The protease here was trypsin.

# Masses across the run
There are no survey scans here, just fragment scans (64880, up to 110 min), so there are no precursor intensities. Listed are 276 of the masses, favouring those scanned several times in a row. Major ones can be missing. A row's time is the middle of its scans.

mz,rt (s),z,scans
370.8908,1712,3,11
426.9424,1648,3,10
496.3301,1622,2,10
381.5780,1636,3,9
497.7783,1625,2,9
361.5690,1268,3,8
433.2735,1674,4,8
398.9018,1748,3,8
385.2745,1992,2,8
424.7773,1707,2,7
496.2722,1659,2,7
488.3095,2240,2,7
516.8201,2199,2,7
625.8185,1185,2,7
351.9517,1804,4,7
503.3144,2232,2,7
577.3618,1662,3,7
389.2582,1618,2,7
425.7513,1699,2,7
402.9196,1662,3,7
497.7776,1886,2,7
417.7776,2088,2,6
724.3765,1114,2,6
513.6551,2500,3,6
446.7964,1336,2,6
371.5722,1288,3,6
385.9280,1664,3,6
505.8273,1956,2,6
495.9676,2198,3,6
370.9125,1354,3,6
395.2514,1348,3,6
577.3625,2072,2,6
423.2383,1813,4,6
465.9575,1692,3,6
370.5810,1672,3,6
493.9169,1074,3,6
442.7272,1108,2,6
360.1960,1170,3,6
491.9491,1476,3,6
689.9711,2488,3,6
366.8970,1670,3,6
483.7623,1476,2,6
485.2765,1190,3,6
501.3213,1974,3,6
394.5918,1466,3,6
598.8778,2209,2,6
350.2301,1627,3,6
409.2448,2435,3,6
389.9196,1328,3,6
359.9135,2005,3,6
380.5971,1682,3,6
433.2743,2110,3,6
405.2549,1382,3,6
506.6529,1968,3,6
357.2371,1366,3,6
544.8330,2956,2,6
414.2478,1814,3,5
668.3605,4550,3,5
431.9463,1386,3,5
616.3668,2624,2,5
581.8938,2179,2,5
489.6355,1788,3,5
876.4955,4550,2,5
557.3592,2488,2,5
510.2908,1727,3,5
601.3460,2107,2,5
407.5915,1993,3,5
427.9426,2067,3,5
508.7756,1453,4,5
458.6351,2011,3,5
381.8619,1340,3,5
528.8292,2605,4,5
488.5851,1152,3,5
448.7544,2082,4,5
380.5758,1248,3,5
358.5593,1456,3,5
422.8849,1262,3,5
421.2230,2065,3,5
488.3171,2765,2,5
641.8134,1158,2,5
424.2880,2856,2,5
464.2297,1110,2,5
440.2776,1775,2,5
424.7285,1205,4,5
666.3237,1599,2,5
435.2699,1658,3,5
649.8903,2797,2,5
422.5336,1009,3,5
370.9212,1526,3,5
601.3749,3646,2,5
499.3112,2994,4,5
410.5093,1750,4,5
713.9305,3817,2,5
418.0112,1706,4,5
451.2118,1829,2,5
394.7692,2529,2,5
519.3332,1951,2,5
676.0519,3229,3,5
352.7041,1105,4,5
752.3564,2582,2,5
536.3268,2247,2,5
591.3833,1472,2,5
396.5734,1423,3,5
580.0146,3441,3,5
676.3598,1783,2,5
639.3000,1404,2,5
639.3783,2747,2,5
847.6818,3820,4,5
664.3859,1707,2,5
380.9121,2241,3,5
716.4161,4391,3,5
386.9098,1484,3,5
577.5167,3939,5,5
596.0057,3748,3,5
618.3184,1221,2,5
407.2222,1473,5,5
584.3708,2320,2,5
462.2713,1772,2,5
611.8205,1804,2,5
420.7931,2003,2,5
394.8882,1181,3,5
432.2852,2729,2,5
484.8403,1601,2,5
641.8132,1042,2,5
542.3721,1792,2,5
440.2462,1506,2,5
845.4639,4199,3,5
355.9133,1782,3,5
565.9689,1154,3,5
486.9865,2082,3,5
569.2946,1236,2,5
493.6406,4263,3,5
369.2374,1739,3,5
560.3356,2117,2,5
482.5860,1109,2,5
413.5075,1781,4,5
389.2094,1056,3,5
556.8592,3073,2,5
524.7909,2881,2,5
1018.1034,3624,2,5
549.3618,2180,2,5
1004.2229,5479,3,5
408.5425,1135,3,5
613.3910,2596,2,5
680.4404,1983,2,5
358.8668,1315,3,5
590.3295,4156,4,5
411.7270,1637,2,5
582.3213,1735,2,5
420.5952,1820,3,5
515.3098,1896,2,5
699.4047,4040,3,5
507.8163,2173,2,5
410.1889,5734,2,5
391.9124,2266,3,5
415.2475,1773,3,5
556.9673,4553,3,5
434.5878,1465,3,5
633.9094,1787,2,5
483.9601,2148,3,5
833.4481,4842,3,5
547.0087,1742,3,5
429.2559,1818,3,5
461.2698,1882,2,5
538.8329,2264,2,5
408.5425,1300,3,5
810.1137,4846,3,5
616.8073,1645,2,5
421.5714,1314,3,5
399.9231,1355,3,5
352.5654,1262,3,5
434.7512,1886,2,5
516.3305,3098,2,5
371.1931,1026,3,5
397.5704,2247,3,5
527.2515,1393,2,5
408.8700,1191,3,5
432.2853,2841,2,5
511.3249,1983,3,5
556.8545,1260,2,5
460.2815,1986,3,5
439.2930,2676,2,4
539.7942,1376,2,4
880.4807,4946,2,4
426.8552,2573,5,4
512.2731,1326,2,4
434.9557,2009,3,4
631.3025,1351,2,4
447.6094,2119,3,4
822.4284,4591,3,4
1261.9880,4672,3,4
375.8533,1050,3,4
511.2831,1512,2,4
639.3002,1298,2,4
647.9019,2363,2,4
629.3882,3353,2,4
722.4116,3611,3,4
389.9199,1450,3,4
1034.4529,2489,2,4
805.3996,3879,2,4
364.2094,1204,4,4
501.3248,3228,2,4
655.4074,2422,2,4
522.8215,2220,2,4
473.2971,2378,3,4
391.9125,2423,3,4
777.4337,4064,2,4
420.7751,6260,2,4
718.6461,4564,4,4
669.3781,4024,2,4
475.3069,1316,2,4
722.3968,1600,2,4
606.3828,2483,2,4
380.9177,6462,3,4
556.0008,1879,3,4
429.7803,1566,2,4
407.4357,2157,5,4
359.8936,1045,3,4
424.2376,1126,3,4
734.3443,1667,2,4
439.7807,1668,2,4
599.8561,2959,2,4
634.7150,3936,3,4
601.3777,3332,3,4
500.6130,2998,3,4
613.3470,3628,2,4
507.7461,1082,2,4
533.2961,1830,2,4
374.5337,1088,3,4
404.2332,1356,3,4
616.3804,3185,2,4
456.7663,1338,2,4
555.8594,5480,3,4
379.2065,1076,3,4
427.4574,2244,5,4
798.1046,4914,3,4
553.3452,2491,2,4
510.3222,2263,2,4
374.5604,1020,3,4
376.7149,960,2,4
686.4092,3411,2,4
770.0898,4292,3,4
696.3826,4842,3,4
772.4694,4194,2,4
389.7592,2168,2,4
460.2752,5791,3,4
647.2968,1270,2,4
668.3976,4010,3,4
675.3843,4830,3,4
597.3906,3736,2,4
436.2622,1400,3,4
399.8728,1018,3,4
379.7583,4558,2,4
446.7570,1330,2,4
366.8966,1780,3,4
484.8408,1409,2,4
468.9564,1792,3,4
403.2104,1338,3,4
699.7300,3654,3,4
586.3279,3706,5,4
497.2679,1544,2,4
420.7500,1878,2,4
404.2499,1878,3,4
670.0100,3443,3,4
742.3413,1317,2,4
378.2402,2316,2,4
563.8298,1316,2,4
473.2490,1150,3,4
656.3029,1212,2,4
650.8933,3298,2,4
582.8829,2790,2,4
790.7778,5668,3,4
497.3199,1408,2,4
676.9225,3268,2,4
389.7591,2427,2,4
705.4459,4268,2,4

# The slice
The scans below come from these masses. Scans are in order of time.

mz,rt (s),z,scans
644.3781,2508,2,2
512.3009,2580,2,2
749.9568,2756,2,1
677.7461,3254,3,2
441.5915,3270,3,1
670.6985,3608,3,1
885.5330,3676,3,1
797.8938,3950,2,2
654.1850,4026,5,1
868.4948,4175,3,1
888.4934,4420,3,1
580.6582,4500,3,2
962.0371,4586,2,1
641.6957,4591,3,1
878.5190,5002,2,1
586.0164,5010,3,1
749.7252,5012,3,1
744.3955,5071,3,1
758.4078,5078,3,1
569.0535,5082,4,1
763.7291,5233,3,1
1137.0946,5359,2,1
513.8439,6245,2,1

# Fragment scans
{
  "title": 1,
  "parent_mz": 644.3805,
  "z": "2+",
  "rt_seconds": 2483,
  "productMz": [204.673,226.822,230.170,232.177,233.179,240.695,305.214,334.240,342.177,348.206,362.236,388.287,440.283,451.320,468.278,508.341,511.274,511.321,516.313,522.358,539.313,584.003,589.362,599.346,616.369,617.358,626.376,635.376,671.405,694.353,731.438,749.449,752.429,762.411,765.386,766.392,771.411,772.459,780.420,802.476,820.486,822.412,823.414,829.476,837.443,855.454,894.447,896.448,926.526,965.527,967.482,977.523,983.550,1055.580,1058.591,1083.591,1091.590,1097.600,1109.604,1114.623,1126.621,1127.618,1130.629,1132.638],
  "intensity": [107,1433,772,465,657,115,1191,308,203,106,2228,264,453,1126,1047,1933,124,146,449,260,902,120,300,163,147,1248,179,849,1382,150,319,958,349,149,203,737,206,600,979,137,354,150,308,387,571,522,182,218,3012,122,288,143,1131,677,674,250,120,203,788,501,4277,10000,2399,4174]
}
Leading candidate: (tmtpro)-GPGTYGK(tmtpro)
Confidence in the match: 99%
Fragment ions:
305.21	tag ion
334.24	a1
362.24	b1
451.32	y1
508.34	y2
516.31	b3
589.36	a4
599.35	b4-H2O
617.36	b4
635.38	precursor-H2O++
671.41	y3
752.43	a5
762.41	b5-H2O
772.46	y4
780.42	b5
829.48	y5
837.44	b6
926.53	y6

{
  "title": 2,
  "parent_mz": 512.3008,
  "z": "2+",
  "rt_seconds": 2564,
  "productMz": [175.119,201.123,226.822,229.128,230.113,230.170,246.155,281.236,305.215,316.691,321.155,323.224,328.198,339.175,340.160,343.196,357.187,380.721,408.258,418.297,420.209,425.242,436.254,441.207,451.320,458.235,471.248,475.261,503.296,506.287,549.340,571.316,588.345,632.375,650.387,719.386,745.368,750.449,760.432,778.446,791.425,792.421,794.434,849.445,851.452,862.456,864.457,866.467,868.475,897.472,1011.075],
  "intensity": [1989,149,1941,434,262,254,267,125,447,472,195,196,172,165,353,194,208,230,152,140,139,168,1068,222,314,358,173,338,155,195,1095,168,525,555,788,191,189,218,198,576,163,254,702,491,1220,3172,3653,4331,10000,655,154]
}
Leading candidate: (tmtpro)-LMATGAR
Confidence in the match: 25%
Alternative assignments: (tmtpro)-LMTAGAR (confidence 20%); other (confidence 55%)
The order of two neighbouring residues is in doubt.
Fragment ions (best match):
175.12	y1
229.13	y2-NH3
246.16	y2
305.22	tag ion
418.30	b1
458.24	y5-NH3
475.26	y5
503.30	precursor-H2O++
549.34	b2
750.45	a5
760.43	b5-H2O
778.45	b5

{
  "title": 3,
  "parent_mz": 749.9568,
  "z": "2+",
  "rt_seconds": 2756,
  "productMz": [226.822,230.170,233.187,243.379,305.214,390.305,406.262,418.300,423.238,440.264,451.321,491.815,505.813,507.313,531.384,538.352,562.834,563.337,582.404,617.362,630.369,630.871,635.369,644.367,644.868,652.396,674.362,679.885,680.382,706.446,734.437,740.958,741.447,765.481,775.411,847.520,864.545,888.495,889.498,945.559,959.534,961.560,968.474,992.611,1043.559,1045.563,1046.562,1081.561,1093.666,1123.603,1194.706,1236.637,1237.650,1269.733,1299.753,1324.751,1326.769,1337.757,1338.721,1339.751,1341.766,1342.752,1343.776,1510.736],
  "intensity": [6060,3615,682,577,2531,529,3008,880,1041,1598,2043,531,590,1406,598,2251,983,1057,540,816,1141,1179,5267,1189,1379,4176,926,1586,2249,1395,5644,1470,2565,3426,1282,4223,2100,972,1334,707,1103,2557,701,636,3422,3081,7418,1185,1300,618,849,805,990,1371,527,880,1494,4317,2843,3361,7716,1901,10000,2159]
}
Leading candidate: (tmtpro)-TTQVINSK(tmtpro)
Confidence in the match: 99%
Fragment ions:
305.21	tag ion
406.26	b1
451.32	y1
507.31	b2
538.35	y2
617.36	b3-H2O
635.37	b3
652.40	y3
706.45	a4
734.44	b4
740.96	precursor-H2O++
741.45	precursor-NH3++
765.48	y4
847.52	b5
864.55	y5
961.56	b6
992.61	y6
1093.67	y7

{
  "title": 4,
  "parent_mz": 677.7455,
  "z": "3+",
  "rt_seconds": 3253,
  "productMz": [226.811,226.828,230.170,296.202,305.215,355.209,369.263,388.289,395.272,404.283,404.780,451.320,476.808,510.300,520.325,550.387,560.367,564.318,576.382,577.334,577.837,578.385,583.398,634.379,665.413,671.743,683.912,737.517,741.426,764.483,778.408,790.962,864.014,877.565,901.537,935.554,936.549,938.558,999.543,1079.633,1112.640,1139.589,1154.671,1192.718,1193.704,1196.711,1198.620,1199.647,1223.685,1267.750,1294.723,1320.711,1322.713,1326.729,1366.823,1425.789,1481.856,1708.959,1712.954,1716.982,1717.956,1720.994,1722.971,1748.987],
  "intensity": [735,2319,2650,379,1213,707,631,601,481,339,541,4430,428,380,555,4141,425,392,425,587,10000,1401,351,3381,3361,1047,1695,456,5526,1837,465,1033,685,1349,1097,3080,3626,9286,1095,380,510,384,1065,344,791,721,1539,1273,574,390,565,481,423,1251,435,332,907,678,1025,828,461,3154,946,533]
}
Leading candidate: (tmtpro)-K(tmtpro)AGSSDIVDVK(tmtpro)
Confidence in the match: 99%
Fragment ions:
305.22	tag ion
369.26	b1++
404.78	b2++
451.32	y1
476.81	b4++
520.33	b5++
550.39	y2
577.84	b6++
634.38	b7++
665.41	y3
671.74	precursor-H2O+++
683.91	b8++
737.52	b1
741.43	b9++
764.48	y4
790.96	b10++
877.57	y5
1079.63	y7
1154.67	b6
1223.69	y9
1267.75	b7
1294.72	y10
1366.82	b8
1481.86	b9

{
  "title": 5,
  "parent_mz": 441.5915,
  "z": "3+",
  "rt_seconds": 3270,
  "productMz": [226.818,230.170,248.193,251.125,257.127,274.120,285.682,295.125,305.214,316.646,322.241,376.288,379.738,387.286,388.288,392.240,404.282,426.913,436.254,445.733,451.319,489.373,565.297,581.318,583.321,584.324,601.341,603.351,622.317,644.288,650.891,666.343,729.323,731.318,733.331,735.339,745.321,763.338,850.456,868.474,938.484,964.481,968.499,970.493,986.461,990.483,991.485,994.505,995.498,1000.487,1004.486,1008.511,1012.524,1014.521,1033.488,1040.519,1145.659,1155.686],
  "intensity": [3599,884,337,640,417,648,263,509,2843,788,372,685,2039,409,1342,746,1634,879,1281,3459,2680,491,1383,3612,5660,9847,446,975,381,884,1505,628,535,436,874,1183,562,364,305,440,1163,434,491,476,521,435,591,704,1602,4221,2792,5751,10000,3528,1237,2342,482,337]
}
Leading candidate: unassigned

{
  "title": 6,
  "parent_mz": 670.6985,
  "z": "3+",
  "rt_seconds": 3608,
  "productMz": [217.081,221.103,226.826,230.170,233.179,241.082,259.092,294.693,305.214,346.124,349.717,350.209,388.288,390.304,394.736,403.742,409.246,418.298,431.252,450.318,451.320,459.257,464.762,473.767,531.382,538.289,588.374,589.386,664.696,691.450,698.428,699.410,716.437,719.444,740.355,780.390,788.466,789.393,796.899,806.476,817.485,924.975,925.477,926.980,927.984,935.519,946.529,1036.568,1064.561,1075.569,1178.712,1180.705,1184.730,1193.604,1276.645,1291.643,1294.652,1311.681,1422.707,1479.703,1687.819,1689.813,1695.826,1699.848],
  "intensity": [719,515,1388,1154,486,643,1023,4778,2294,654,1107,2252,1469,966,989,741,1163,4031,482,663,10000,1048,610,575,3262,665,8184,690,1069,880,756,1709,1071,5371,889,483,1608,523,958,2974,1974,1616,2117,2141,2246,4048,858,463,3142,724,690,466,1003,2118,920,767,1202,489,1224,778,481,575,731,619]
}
Leading candidate: (tmtpro)-LLGMSEEETQHK(tmtpro)
Confidence in the match: 99%
Fragment ions:
217.08	int SE
241.08	int EE-H2O
259.09	int EE
294.69	y2++
305.21	tag ion
346.12	int SEE
350.21	y3-NH3++
390.30	a1
409.25	y4++
418.30	b1
451.32	y1
464.76	y5-H2O++
473.77	y5++
531.38	b2
538.29	y6++
588.37	y2
664.70	precursor-H2O+++
691.45	a4
698.43	y3-H2O
699.41	y3-NH3
716.44	y3
719.44	b4
740.36	y10++
780.39	b11++
788.47	b5-H2O
796.90	y11++
806.48	b5
817.49	y4
935.52	b6
946.53	y5
1036.57	a7
1064.56	b7
1075.57	y6
1193.60	b8
1276.65	b9-H2O
1291.64	y8
1294.65	b9
1422.71	b10
1479.70	y10

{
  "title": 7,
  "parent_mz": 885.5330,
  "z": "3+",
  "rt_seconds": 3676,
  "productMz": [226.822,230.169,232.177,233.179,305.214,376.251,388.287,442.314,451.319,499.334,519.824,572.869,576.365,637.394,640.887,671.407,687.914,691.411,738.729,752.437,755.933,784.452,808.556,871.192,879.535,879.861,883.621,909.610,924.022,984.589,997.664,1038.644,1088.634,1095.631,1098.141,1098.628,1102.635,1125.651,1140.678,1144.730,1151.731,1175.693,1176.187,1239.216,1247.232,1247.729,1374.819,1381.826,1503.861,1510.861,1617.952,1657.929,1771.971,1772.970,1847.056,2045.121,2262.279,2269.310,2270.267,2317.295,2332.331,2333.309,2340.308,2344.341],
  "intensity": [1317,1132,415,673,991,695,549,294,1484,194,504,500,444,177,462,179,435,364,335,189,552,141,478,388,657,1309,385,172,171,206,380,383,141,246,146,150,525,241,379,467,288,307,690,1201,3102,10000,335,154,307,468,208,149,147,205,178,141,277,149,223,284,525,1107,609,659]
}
Leading candidate: (tmtpro)-AK(tmtpro)TELETEFNK(tmtpro)K(tmtpro)
Confidence in the match: 99%
Fragment ions:
305.21	tag ion
376.25	b1
442.31	y2++
451.32	y1
499.33	y3++
519.82	b4++
572.87	y4++
576.37	b5++
637.39	y5++
640.89	b6++
687.91	y6++
691.41	b7++
752.44	y7++
755.93	b8++
808.56	b2
879.54	precursor-H2O+++
879.86	precursor-NH3+++
883.62	y2
909.61	b3
924.02	y10++
997.66	y3
1038.64	b4
1102.64	b11++
1144.73	y4
1151.73	b5
1374.82	y6
1381.83	b7
1503.86	y7
1510.86	b8
1657.93	b9
1771.97	b10
1772.97	b10 isotope
1847.06	y10

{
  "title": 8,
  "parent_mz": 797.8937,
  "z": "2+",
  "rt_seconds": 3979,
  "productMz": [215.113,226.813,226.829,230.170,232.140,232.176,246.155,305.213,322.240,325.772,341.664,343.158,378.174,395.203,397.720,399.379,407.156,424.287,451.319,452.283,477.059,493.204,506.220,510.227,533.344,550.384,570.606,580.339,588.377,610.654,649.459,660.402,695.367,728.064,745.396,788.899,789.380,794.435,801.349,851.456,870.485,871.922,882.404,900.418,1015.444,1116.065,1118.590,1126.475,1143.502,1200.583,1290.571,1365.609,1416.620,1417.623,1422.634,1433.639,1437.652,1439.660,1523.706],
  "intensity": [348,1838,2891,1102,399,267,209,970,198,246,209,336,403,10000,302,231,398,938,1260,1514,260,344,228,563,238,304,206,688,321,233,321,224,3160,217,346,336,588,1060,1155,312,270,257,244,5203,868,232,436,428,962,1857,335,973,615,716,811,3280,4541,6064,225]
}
Leading candidate: (tmtpro)-FQDVGSFDYGR
Confidence in the match: 99%
Fragment ions:
215.11	y2-NH3
232.14	y2
305.21	tag ion
343.16	int QDV
378.17	y3-NH3
395.20	y3
407.16	int GSFD
424.29	a1
452.28	b1
493.20	y4-NH3
510.23	y4
580.34	b2
695.37	b3
789.38	precursor-NH3++
794.44	b4
801.35	y7
851.46	b5
882.40	y8-H2O
900.42	y8
1015.44	y9
1126.48	y10-NH3
1143.50	y10
1200.58	b8

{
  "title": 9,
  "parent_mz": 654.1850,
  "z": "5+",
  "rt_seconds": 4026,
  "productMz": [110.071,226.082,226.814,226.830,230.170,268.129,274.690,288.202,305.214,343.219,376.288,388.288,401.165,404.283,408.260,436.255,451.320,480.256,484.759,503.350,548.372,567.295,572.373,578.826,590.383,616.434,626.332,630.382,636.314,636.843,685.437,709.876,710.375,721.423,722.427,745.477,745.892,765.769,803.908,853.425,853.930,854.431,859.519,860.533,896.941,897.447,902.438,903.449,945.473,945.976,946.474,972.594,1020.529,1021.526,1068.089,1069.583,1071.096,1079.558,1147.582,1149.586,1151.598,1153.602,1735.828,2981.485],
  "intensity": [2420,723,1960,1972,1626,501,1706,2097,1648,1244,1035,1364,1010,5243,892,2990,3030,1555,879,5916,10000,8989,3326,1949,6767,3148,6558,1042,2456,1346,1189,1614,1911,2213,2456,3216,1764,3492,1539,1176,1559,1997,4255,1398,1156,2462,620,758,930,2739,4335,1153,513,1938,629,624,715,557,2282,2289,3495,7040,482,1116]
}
Leading candidate: (tmtpro)-VVIENLPDGHK(tmtpro)ELIETSVHPK(tmtpro)
Confidence in the match: 99%
Fragment ions:
110.07	Imm-H
274.69	y2++
305.21	tag ion
343.22	y3++
376.29	a1
404.28	b1
451.32	y1
503.35	b2
548.37	y2
616.43	b3
630.38	y11+++
685.44	y3
745.48	b4
859.52	b5

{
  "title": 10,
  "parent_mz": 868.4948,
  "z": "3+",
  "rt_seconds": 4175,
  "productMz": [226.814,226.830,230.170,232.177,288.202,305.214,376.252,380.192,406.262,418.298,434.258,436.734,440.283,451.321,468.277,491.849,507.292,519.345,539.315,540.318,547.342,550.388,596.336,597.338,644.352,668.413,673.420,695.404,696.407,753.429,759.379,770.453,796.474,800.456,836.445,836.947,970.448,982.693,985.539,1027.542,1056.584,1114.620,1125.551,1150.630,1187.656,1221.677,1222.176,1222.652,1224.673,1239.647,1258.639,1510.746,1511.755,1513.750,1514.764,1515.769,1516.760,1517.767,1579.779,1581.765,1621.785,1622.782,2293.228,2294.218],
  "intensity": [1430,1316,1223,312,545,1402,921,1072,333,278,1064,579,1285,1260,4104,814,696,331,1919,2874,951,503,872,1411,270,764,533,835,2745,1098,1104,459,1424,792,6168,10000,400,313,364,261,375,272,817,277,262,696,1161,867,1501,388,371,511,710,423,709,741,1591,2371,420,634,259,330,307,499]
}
Leading candidate: (tmtpro)-AMHDIIASDTFDK(tmtpro)VK(tmtpro)
Confidence in the match: 90%
Fragment ions:
305.21	tag ion
376.25	b1
380.19	b4++
436.73	b5++
451.32	y1
491.85	y3++
507.29	b2
550.39	y2
644.35	b3
673.42	y6++
759.38	b4
982.69	y3
985.54	b6
1027.54	b13++
1056.58	b7
1114.62	y14++
1258.64	b9
1621.79	b12
1622.78	b12 isotope

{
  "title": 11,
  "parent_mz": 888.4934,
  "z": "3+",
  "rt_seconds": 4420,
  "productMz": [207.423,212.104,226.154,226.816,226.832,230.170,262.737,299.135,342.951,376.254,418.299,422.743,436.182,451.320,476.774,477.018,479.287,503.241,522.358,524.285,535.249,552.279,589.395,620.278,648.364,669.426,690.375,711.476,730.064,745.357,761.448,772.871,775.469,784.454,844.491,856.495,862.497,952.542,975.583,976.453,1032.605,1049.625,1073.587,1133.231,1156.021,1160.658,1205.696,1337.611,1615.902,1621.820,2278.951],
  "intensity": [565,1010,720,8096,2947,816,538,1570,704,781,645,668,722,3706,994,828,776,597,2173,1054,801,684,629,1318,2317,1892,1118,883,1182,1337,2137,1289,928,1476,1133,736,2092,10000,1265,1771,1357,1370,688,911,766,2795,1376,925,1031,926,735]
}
Leading candidate: (tmtpro)-AGSGALTLGQPNSPGVPADFAK(tmtpro)
Confidence in the match: 99%
Fragment ions:
212.10	int PN
299.14	int PNS
376.25	b1
451.32	y1
476.77	y6++
522.36	y2
552.28	int PNSPGV
648.36	b5
669.43	y3
761.45	b6
784.45	y4
844.49	b7-H2O
862.50	b7
952.54	y6
975.58	b8
1032.61	b9
1160.66	b10
1205.70	y9

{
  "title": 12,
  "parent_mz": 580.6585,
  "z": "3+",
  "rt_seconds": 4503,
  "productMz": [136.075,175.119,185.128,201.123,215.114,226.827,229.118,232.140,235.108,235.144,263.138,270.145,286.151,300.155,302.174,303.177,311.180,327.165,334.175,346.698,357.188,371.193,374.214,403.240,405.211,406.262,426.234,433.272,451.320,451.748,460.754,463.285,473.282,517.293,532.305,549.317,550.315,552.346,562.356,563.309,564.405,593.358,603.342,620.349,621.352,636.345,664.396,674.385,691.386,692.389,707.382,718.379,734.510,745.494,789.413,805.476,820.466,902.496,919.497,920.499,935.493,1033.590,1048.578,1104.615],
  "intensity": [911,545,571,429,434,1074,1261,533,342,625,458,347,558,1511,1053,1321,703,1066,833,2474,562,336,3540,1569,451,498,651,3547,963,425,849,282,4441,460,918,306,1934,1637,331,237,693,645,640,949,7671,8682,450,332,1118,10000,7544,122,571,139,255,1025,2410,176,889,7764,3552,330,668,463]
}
Leading candidate: (tmtpro)-TGSAALDLAYVAAGR
Confidence in the match: 99%
Fragment ions:
136.08	Imm-Y
175.12	y1
185.13	int AL
201.12	int LD-CO
215.11	y2-NH3
229.12	int LD
232.14	y2
235.11	int AY
235.14	int YV-CO
263.14	int YV
286.15	y3-NH3
300.16	int ALD
303.18	y3
334.18	int AYV
357.19	y4-NH3
371.19	int AALD
374.21	y4
405.21	int AYVA
406.26	b1
463.29	b2
473.28	y5
532.31	b3-H2O
550.32	b3
593.36	a4
603.34	b4-H2O
621.35	b4
636.35	y6
664.40	a5
674.39	b5-H2O
692.39	b5
707.38	y7
805.48	b6
820.47	y8
902.50	b7-H2O
920.50	b7
935.49	y9
1033.59	b8
1048.58	y10
1104.62	b9

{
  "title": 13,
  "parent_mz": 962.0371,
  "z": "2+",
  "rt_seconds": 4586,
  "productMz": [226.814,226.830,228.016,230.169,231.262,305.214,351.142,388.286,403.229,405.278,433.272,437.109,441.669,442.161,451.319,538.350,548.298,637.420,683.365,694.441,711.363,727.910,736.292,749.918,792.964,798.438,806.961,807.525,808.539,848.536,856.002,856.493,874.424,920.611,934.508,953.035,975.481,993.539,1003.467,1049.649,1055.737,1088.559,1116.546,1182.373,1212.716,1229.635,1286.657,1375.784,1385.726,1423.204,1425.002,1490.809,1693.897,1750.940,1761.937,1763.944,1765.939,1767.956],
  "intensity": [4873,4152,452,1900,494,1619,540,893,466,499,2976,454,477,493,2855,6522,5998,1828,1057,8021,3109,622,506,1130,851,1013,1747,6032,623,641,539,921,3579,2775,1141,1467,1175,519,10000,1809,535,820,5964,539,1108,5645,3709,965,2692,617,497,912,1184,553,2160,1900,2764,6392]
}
Leading candidate: (tmtpro)-QDYYEILGVSK(tmtpro)
Confidence in the match: 99%
Fragment ions:
305.21	tag ion
405.28	a1
433.27	b1
442.16	int DYY
451.32	y1
538.35	y2
548.30	b2
637.42	y3
683.37	a3
694.44	y4
711.36	b3
807.53	y5
874.42	b4
920.61	y6
953.04	precursor-H2O++
1003.47	b5
1049.65	y7
1088.56	a6
1116.55	b6
1212.72	y8
1229.64	b7
1286.66	b8
1375.78	y9
1385.73	b9
1490.81	y10

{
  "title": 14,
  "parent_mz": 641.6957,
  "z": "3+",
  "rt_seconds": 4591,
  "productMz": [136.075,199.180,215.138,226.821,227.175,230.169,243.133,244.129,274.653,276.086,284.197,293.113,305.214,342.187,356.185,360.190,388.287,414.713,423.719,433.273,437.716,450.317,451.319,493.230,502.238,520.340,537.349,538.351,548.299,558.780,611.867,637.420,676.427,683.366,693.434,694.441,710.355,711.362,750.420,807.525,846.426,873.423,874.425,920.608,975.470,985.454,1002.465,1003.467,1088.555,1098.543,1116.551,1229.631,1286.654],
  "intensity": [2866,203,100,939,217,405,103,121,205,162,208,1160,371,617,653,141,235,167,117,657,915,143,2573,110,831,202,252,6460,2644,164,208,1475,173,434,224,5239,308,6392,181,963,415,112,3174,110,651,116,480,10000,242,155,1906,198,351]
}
Same neutral mass as scan 13, at another charge and at about the same time. Shared peaks include scan 13's b7, b8, y1, y2, y3, y4, y5 and y6.
Leading candidate: (tmtpro)-QDYYEILGVSK(tmtpro)
Confidence in the match: 99%
Fragment ions:
136.08	Imm-Y
199.18	int IL-CO
215.14	int EI-CO
227.18	int IL
243.13	int EI
244.13	int GVS
284.20	int ILG
293.11	int YE
305.21	tag ion
433.27	b1
451.32	y1
520.34	y2-H2O
538.35	y2
548.30	b2
637.42	y3
676.43	y4-H2O
683.37	a3
694.44	y4
711.36	b3
807.53	y5
846.43	a4
874.43	b4
920.61	y6
975.47	a5
985.45	b5-H2O
1003.47	b5
1088.56	a6
1098.54	b6-H2O
1116.55	b6
1229.63	b7
1286.65	b8

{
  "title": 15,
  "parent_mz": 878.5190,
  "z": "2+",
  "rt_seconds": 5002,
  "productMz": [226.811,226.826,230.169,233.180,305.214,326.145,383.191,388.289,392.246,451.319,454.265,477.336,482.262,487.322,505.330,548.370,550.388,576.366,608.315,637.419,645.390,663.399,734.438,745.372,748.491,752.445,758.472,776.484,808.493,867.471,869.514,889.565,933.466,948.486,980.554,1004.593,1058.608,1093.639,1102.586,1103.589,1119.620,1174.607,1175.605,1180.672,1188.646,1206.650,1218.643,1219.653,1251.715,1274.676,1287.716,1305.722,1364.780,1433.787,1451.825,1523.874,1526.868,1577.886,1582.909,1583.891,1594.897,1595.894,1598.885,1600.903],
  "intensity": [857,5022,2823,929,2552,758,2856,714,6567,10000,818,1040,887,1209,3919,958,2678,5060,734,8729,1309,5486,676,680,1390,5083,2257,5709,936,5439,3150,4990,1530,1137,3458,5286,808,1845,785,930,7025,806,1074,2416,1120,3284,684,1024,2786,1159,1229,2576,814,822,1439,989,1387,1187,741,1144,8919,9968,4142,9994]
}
Leading candidate: (tmtpro)-SIASLIDDSVK(tmtpro)
Confidence in the match: 99%
Fragment ions:
305.21	tag ion
392.25	b1
451.32	y1
477.34	a2
487.32	b2-H2O
505.33	b2
548.37	a3
550.39	y2
576.37	b3
637.42	y3
645.39	b4-H2O
663.40	b4
734.44	y4-H2O
748.49	a5
752.45	y4
758.47	b5-H2O
776.48	b5
867.47	y5
869.51	precursor-H2O++
889.57	b6
980.55	y6
1004.59	b7
1093.64	y7
1119.62	b8
1180.67	y8
1188.65	b9-H2O
1206.65	b9
1251.72	y9
1287.72	b10-H2O
1305.72	b10

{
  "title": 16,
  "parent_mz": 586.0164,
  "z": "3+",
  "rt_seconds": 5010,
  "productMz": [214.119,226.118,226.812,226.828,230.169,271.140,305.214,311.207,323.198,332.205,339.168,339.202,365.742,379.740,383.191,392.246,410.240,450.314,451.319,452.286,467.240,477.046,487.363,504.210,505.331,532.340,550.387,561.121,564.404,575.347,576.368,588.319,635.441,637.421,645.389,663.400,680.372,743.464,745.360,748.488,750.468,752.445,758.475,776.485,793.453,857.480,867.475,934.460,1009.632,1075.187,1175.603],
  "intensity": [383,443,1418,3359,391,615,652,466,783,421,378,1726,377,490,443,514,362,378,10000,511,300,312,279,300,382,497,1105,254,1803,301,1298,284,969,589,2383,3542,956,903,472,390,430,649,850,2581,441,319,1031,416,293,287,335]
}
Same neutral mass as scan 15, at another charge and at about the same time. Shared peaks include that scan's b3, b4, b5, y1, y2, y3, y4 and y5.
Leading candidate: (tmtpro)-SIASLIDDSVK(tmtpro)
Confidence in the match: 99%
Fragment ions:
305.21	tag ion
392.25	b1
451.32	y1
505.33	b2
550.39	y2
576.37	b3
637.42	y3
645.39	b4-H2O
663.40	b4
748.49	a5
752.45	y4
758.48	b5-H2O
776.49	b5
867.48	y5

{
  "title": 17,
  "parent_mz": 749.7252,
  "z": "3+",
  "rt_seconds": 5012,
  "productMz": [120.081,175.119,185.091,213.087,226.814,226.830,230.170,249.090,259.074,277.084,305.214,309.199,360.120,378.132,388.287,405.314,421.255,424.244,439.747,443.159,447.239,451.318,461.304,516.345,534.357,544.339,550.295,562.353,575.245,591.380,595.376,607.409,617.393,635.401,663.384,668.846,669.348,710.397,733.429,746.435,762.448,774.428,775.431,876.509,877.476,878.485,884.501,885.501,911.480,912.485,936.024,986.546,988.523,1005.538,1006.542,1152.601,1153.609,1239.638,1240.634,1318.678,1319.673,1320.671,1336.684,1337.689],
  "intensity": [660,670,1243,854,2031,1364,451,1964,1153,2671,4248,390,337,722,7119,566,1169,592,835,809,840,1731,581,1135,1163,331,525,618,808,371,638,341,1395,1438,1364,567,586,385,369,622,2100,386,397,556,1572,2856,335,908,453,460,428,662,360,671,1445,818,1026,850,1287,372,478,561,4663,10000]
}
Leading candidate: M(ox)ETTK(tmtpro)PSFQDVLEFVR
Confidence in the match: 99%
Fragment ions:
120.08	Imm-F
175.12	y1
213.09	b2-CH4SO
249.09	a2
259.07	b2-H2O
277.08	b2
305.21	tag ion
360.12	b3-H2O
378.13	b3
421.26	y3
447.24	b5-H2O++
550.30	y4
575.25	int PSFQD
617.39	int K(tmtpro)PS
635.40	int TTK(tmtpro)
663.38	y5
668.85	y11++
669.35	y11++ isotope
762.45	y6
877.48	y7
911.48	b5
912.49	b5 isotope
1005.54	y8
1152.60	y9
1153.61	y9 isotope
1239.64	y10
1240.63	y10 isotope
1318.68	y11-H2O
1319.67	y11-H2O isotope
1320.67	y11-H2O 2nd isotope
1336.68	y11

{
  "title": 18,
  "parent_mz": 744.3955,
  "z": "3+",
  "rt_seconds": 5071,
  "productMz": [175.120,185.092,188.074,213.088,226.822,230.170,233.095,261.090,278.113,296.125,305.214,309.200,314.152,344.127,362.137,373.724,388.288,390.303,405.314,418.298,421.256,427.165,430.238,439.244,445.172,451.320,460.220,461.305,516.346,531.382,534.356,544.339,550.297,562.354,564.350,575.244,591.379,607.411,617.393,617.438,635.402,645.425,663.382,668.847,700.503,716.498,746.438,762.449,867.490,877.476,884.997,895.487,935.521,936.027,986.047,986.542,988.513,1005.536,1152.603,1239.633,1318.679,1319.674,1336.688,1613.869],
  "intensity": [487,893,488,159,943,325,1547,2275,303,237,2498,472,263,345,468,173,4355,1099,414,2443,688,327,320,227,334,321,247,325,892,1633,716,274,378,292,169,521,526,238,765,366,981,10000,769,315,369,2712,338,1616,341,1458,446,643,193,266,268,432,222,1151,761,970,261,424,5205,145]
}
Against scan 17, this peptide measures about 15.99 Da lighter. Shared peaks include scan 17's y5, y6, y7, y8, y9, y10, y11 and y11++. Moved by the same mass: that scan's b2 to 261.09, b3 to 362.14, b5 to 895.49.
Leading candidate: METTK(tmtpro)PSFQDVLEFVR
Confidence in the match: 99%
Fragment ions:
175.12	y1
233.10	a2
261.09	b2
305.21	tag ion
344.13	b3-H2O
362.14	b3
421.26	y3
430.24	y7-H2O++
439.24	y7++
445.17	b4-H2O
460.22	int PSFQ
550.30	y4
575.24	int PSFQD
617.39	int K(tmtpro)PS
635.40	int TTK(tmtpro)
663.38	y5
668.85	y11++
762.45	y6
867.49	a5
877.48	y7
885.00	y12++
895.49	b5
935.52	y13++
936.03	y13++ isotope
986.05	y14++
986.54	y14++ isotope
988.51	y8-NH3
1005.54	y8
1152.60	y9
1239.63	y10
1318.68	y11-H2O
1336.69	y11

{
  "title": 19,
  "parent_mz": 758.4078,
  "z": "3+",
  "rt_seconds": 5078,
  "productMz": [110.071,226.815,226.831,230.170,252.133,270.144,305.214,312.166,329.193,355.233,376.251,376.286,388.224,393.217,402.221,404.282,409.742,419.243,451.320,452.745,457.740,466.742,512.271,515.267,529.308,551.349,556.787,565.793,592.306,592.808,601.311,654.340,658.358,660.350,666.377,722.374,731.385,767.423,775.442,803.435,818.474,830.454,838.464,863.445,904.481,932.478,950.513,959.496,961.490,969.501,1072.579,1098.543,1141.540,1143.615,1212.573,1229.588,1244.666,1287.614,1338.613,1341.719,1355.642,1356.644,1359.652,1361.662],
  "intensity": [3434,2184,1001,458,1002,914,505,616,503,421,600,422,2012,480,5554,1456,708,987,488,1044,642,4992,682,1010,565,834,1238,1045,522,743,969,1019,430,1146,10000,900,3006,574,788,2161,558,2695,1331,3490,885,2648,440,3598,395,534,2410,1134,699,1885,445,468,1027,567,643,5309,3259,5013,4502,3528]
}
Leading candidate: (tmtpro)-VFDHEPTALEVAMSIGPR
Confidence in the match: 90%
Fragment ions:
110.07	Imm-H
252.13	int PTA-H2O
270.14	int PTA
305.21	tag ion
312.17	y3-NH3
329.19	y3
376.29	a1
393.22	b4-H2O++
402.22	b4++
404.28	b1
457.74	b5-H2O++
466.74	b5++
512.27	int PTALE
515.27	b6++
529.31	y5
551.35	b2
556.79	b7-H2O++
565.79	b7++
592.31	b8-H2O++
592.81	b8-H2O++ isotope
601.31	b8++
660.35	y6
666.38	b3
722.37	b10++
731.39	y7
775.44	a4
803.44	b4
830.45	y8
904.48	a5
932.48	b5
959.50	y9
1072.58	y10
1143.62	y11
1244.67	y12
1341.72	y13

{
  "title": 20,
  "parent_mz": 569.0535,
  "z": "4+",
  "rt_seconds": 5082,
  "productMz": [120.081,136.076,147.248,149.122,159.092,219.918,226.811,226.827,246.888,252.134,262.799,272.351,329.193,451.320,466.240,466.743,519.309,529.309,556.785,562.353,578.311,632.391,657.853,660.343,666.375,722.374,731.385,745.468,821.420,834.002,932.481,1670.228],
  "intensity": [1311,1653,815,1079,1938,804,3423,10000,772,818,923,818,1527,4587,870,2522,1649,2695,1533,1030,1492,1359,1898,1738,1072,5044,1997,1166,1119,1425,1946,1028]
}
The same neutral mass as scan 19, at another charge and at about the same time. The peaks in common include scan 19's b3, b5, b5++, b10++, y3, y5, y6 and y7.
Leading candidate: (tmtpro)-VFDHEPTALEVAMSIGPR
Confidence in the match: 90%
Fragment ions:
120.08	Imm-F
329.19	y3
466.74	b5++
529.31	y5
556.79	b7-H2O++
657.85	b9++
660.34	y6
666.38	b3
722.37	b10++
731.39	y7
932.48	b5

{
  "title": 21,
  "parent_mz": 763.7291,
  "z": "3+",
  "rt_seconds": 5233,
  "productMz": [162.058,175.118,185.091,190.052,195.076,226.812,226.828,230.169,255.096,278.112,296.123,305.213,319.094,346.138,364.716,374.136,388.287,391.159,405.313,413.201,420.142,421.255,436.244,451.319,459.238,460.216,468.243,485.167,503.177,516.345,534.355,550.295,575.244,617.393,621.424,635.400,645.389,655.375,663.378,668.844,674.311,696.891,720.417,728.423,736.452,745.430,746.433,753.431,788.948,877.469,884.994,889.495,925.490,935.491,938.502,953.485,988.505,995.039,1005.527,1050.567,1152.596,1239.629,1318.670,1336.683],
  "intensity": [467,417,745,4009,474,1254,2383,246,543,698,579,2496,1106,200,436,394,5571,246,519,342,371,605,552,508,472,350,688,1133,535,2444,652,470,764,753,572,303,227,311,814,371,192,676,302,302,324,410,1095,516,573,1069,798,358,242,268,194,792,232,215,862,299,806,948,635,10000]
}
Relative to scan 17, the neutral mass is about 42.01 Da heavier. The peaks in common include that scan's y4, y5, y7, y8, y9, y10, y11 and y11++. Shifted by that mass: that scan's b2 to 319.09, b3 to 420.14, b5 to 953.49.
Leading candidate: (ac)-M(ox)ETTK(tmtpro)PSFQDVLEFVR
Confidence in the match: 99%
Fragment ions:
162.06	a1
175.12	y1
185.09	int PS
190.05	b1
255.10	b2-CH4SO
305.21	tag ion
319.09	b2
391.16	int FQD
420.14	b3
421.26	y3
460.22	int PSFQ
468.24	b5-H2O++
503.18	b4-H2O
516.35	int TK(tmtpro)-H2O
534.36	int TK(tmtpro)
550.30	y4
575.24	int PSFQD
617.39	int K(tmtpro)PS
635.40	int TTK(tmtpro)
663.38	y5
668.84	y11++
674.31	int PSFQDV
877.47	y7
884.99	y12++
889.50	b5-CH4SO
925.49	a5
953.49	b5
988.51	y8-NH3
1005.53	y8
1050.57	y15++
1152.60	y9
1239.63	y10
1318.67	y11-H2O
1336.68	y11

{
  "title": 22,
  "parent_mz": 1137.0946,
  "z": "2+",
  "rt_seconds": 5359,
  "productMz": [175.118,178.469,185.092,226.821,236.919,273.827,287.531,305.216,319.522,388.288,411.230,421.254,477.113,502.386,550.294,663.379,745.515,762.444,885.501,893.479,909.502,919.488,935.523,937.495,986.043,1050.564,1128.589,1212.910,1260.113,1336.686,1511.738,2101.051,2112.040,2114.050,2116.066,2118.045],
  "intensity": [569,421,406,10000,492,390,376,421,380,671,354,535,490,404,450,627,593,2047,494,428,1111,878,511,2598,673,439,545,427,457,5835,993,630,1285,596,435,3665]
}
Compared with scan 21, the neutral mass is about 15.99 Da lighter. The peaks in common include scan 21's y1, y3, y4, y5, y11 and y15++. Moved by the same mass: scan 21's b5 to 937.50.
Leading candidate: (ac)-METTK(tmtpro)PSFQDVLEFVR
Confidence in the match: 99%
Fragment ions:
175.12	y1
185.09	int PS
305.22	tag ion
421.25	y3
550.29	y4
663.38	y5
762.44	y6
909.50	a5
919.49	b5-H2O
935.52	y13++
937.50	b5
986.04	y14++
1050.56	y15++
1336.69	y11
1511.74	b10

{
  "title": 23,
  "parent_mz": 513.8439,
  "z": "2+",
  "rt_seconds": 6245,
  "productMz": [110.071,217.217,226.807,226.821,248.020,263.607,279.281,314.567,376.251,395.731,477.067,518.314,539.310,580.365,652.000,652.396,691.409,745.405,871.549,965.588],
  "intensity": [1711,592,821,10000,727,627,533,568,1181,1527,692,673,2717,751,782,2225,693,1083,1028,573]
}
Leading candidate: not identified

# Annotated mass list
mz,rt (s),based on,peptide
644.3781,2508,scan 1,(tmtpro)-GPGTYGK(tmtpro)
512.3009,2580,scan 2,(tmtpro)-LMATGAR (only a guess)
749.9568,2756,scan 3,(tmtpro)-TTQVINSK(tmtpro)
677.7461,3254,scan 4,(tmtpro)-K(tmtpro)AGSSDIVDVK(tmtpro)
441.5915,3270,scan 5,unassigned
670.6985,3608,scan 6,(tmtpro)-LLGMSEEETQHK(tmtpro)
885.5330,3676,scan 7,(tmtpro)-AK(tmtpro)TELETEFNK(tmtpro)K(tmtpro)
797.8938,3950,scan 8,(tmtpro)-FQDVGSFDYGR
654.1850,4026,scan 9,(tmtpro)-VVIENLPDGHK(tmtpro)ELIETSVHPK(tmtpro)
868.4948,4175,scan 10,(tmtpro)-AMHDIIASDTFDK(tmtpro)VK(tmtpro)
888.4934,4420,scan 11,(tmtpro)-AGSGALTLGQPNSPGVPADFAK(tmtpro)
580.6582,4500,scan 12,(tmtpro)-TGSAALDLAYVAAGR
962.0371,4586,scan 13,(tmtpro)-QDYYEILGVSK(tmtpro)
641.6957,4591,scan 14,(tmtpro)-QDYYEILGVSK(tmtpro)
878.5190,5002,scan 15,(tmtpro)-SIASLIDDSVK(tmtpro)
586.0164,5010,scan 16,(tmtpro)-SIASLIDDSVK(tmtpro)
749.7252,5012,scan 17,M(ox)ETTK(tmtpro)PSFQDVLEFVR
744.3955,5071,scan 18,METTK(tmtpro)PSFQDVLEFVR
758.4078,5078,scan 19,(tmtpro)-VFDHEPTALEVAMSIGPR
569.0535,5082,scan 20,(tmtpro)-VFDHEPTALEVAMSIGPR
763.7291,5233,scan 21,(ac)-M(ox)ETTK(tmtpro)PSFQDVLEFVR
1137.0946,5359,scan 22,(ac)-METTK(tmtpro)PSFQDVLEFVR
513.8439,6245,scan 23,unassigned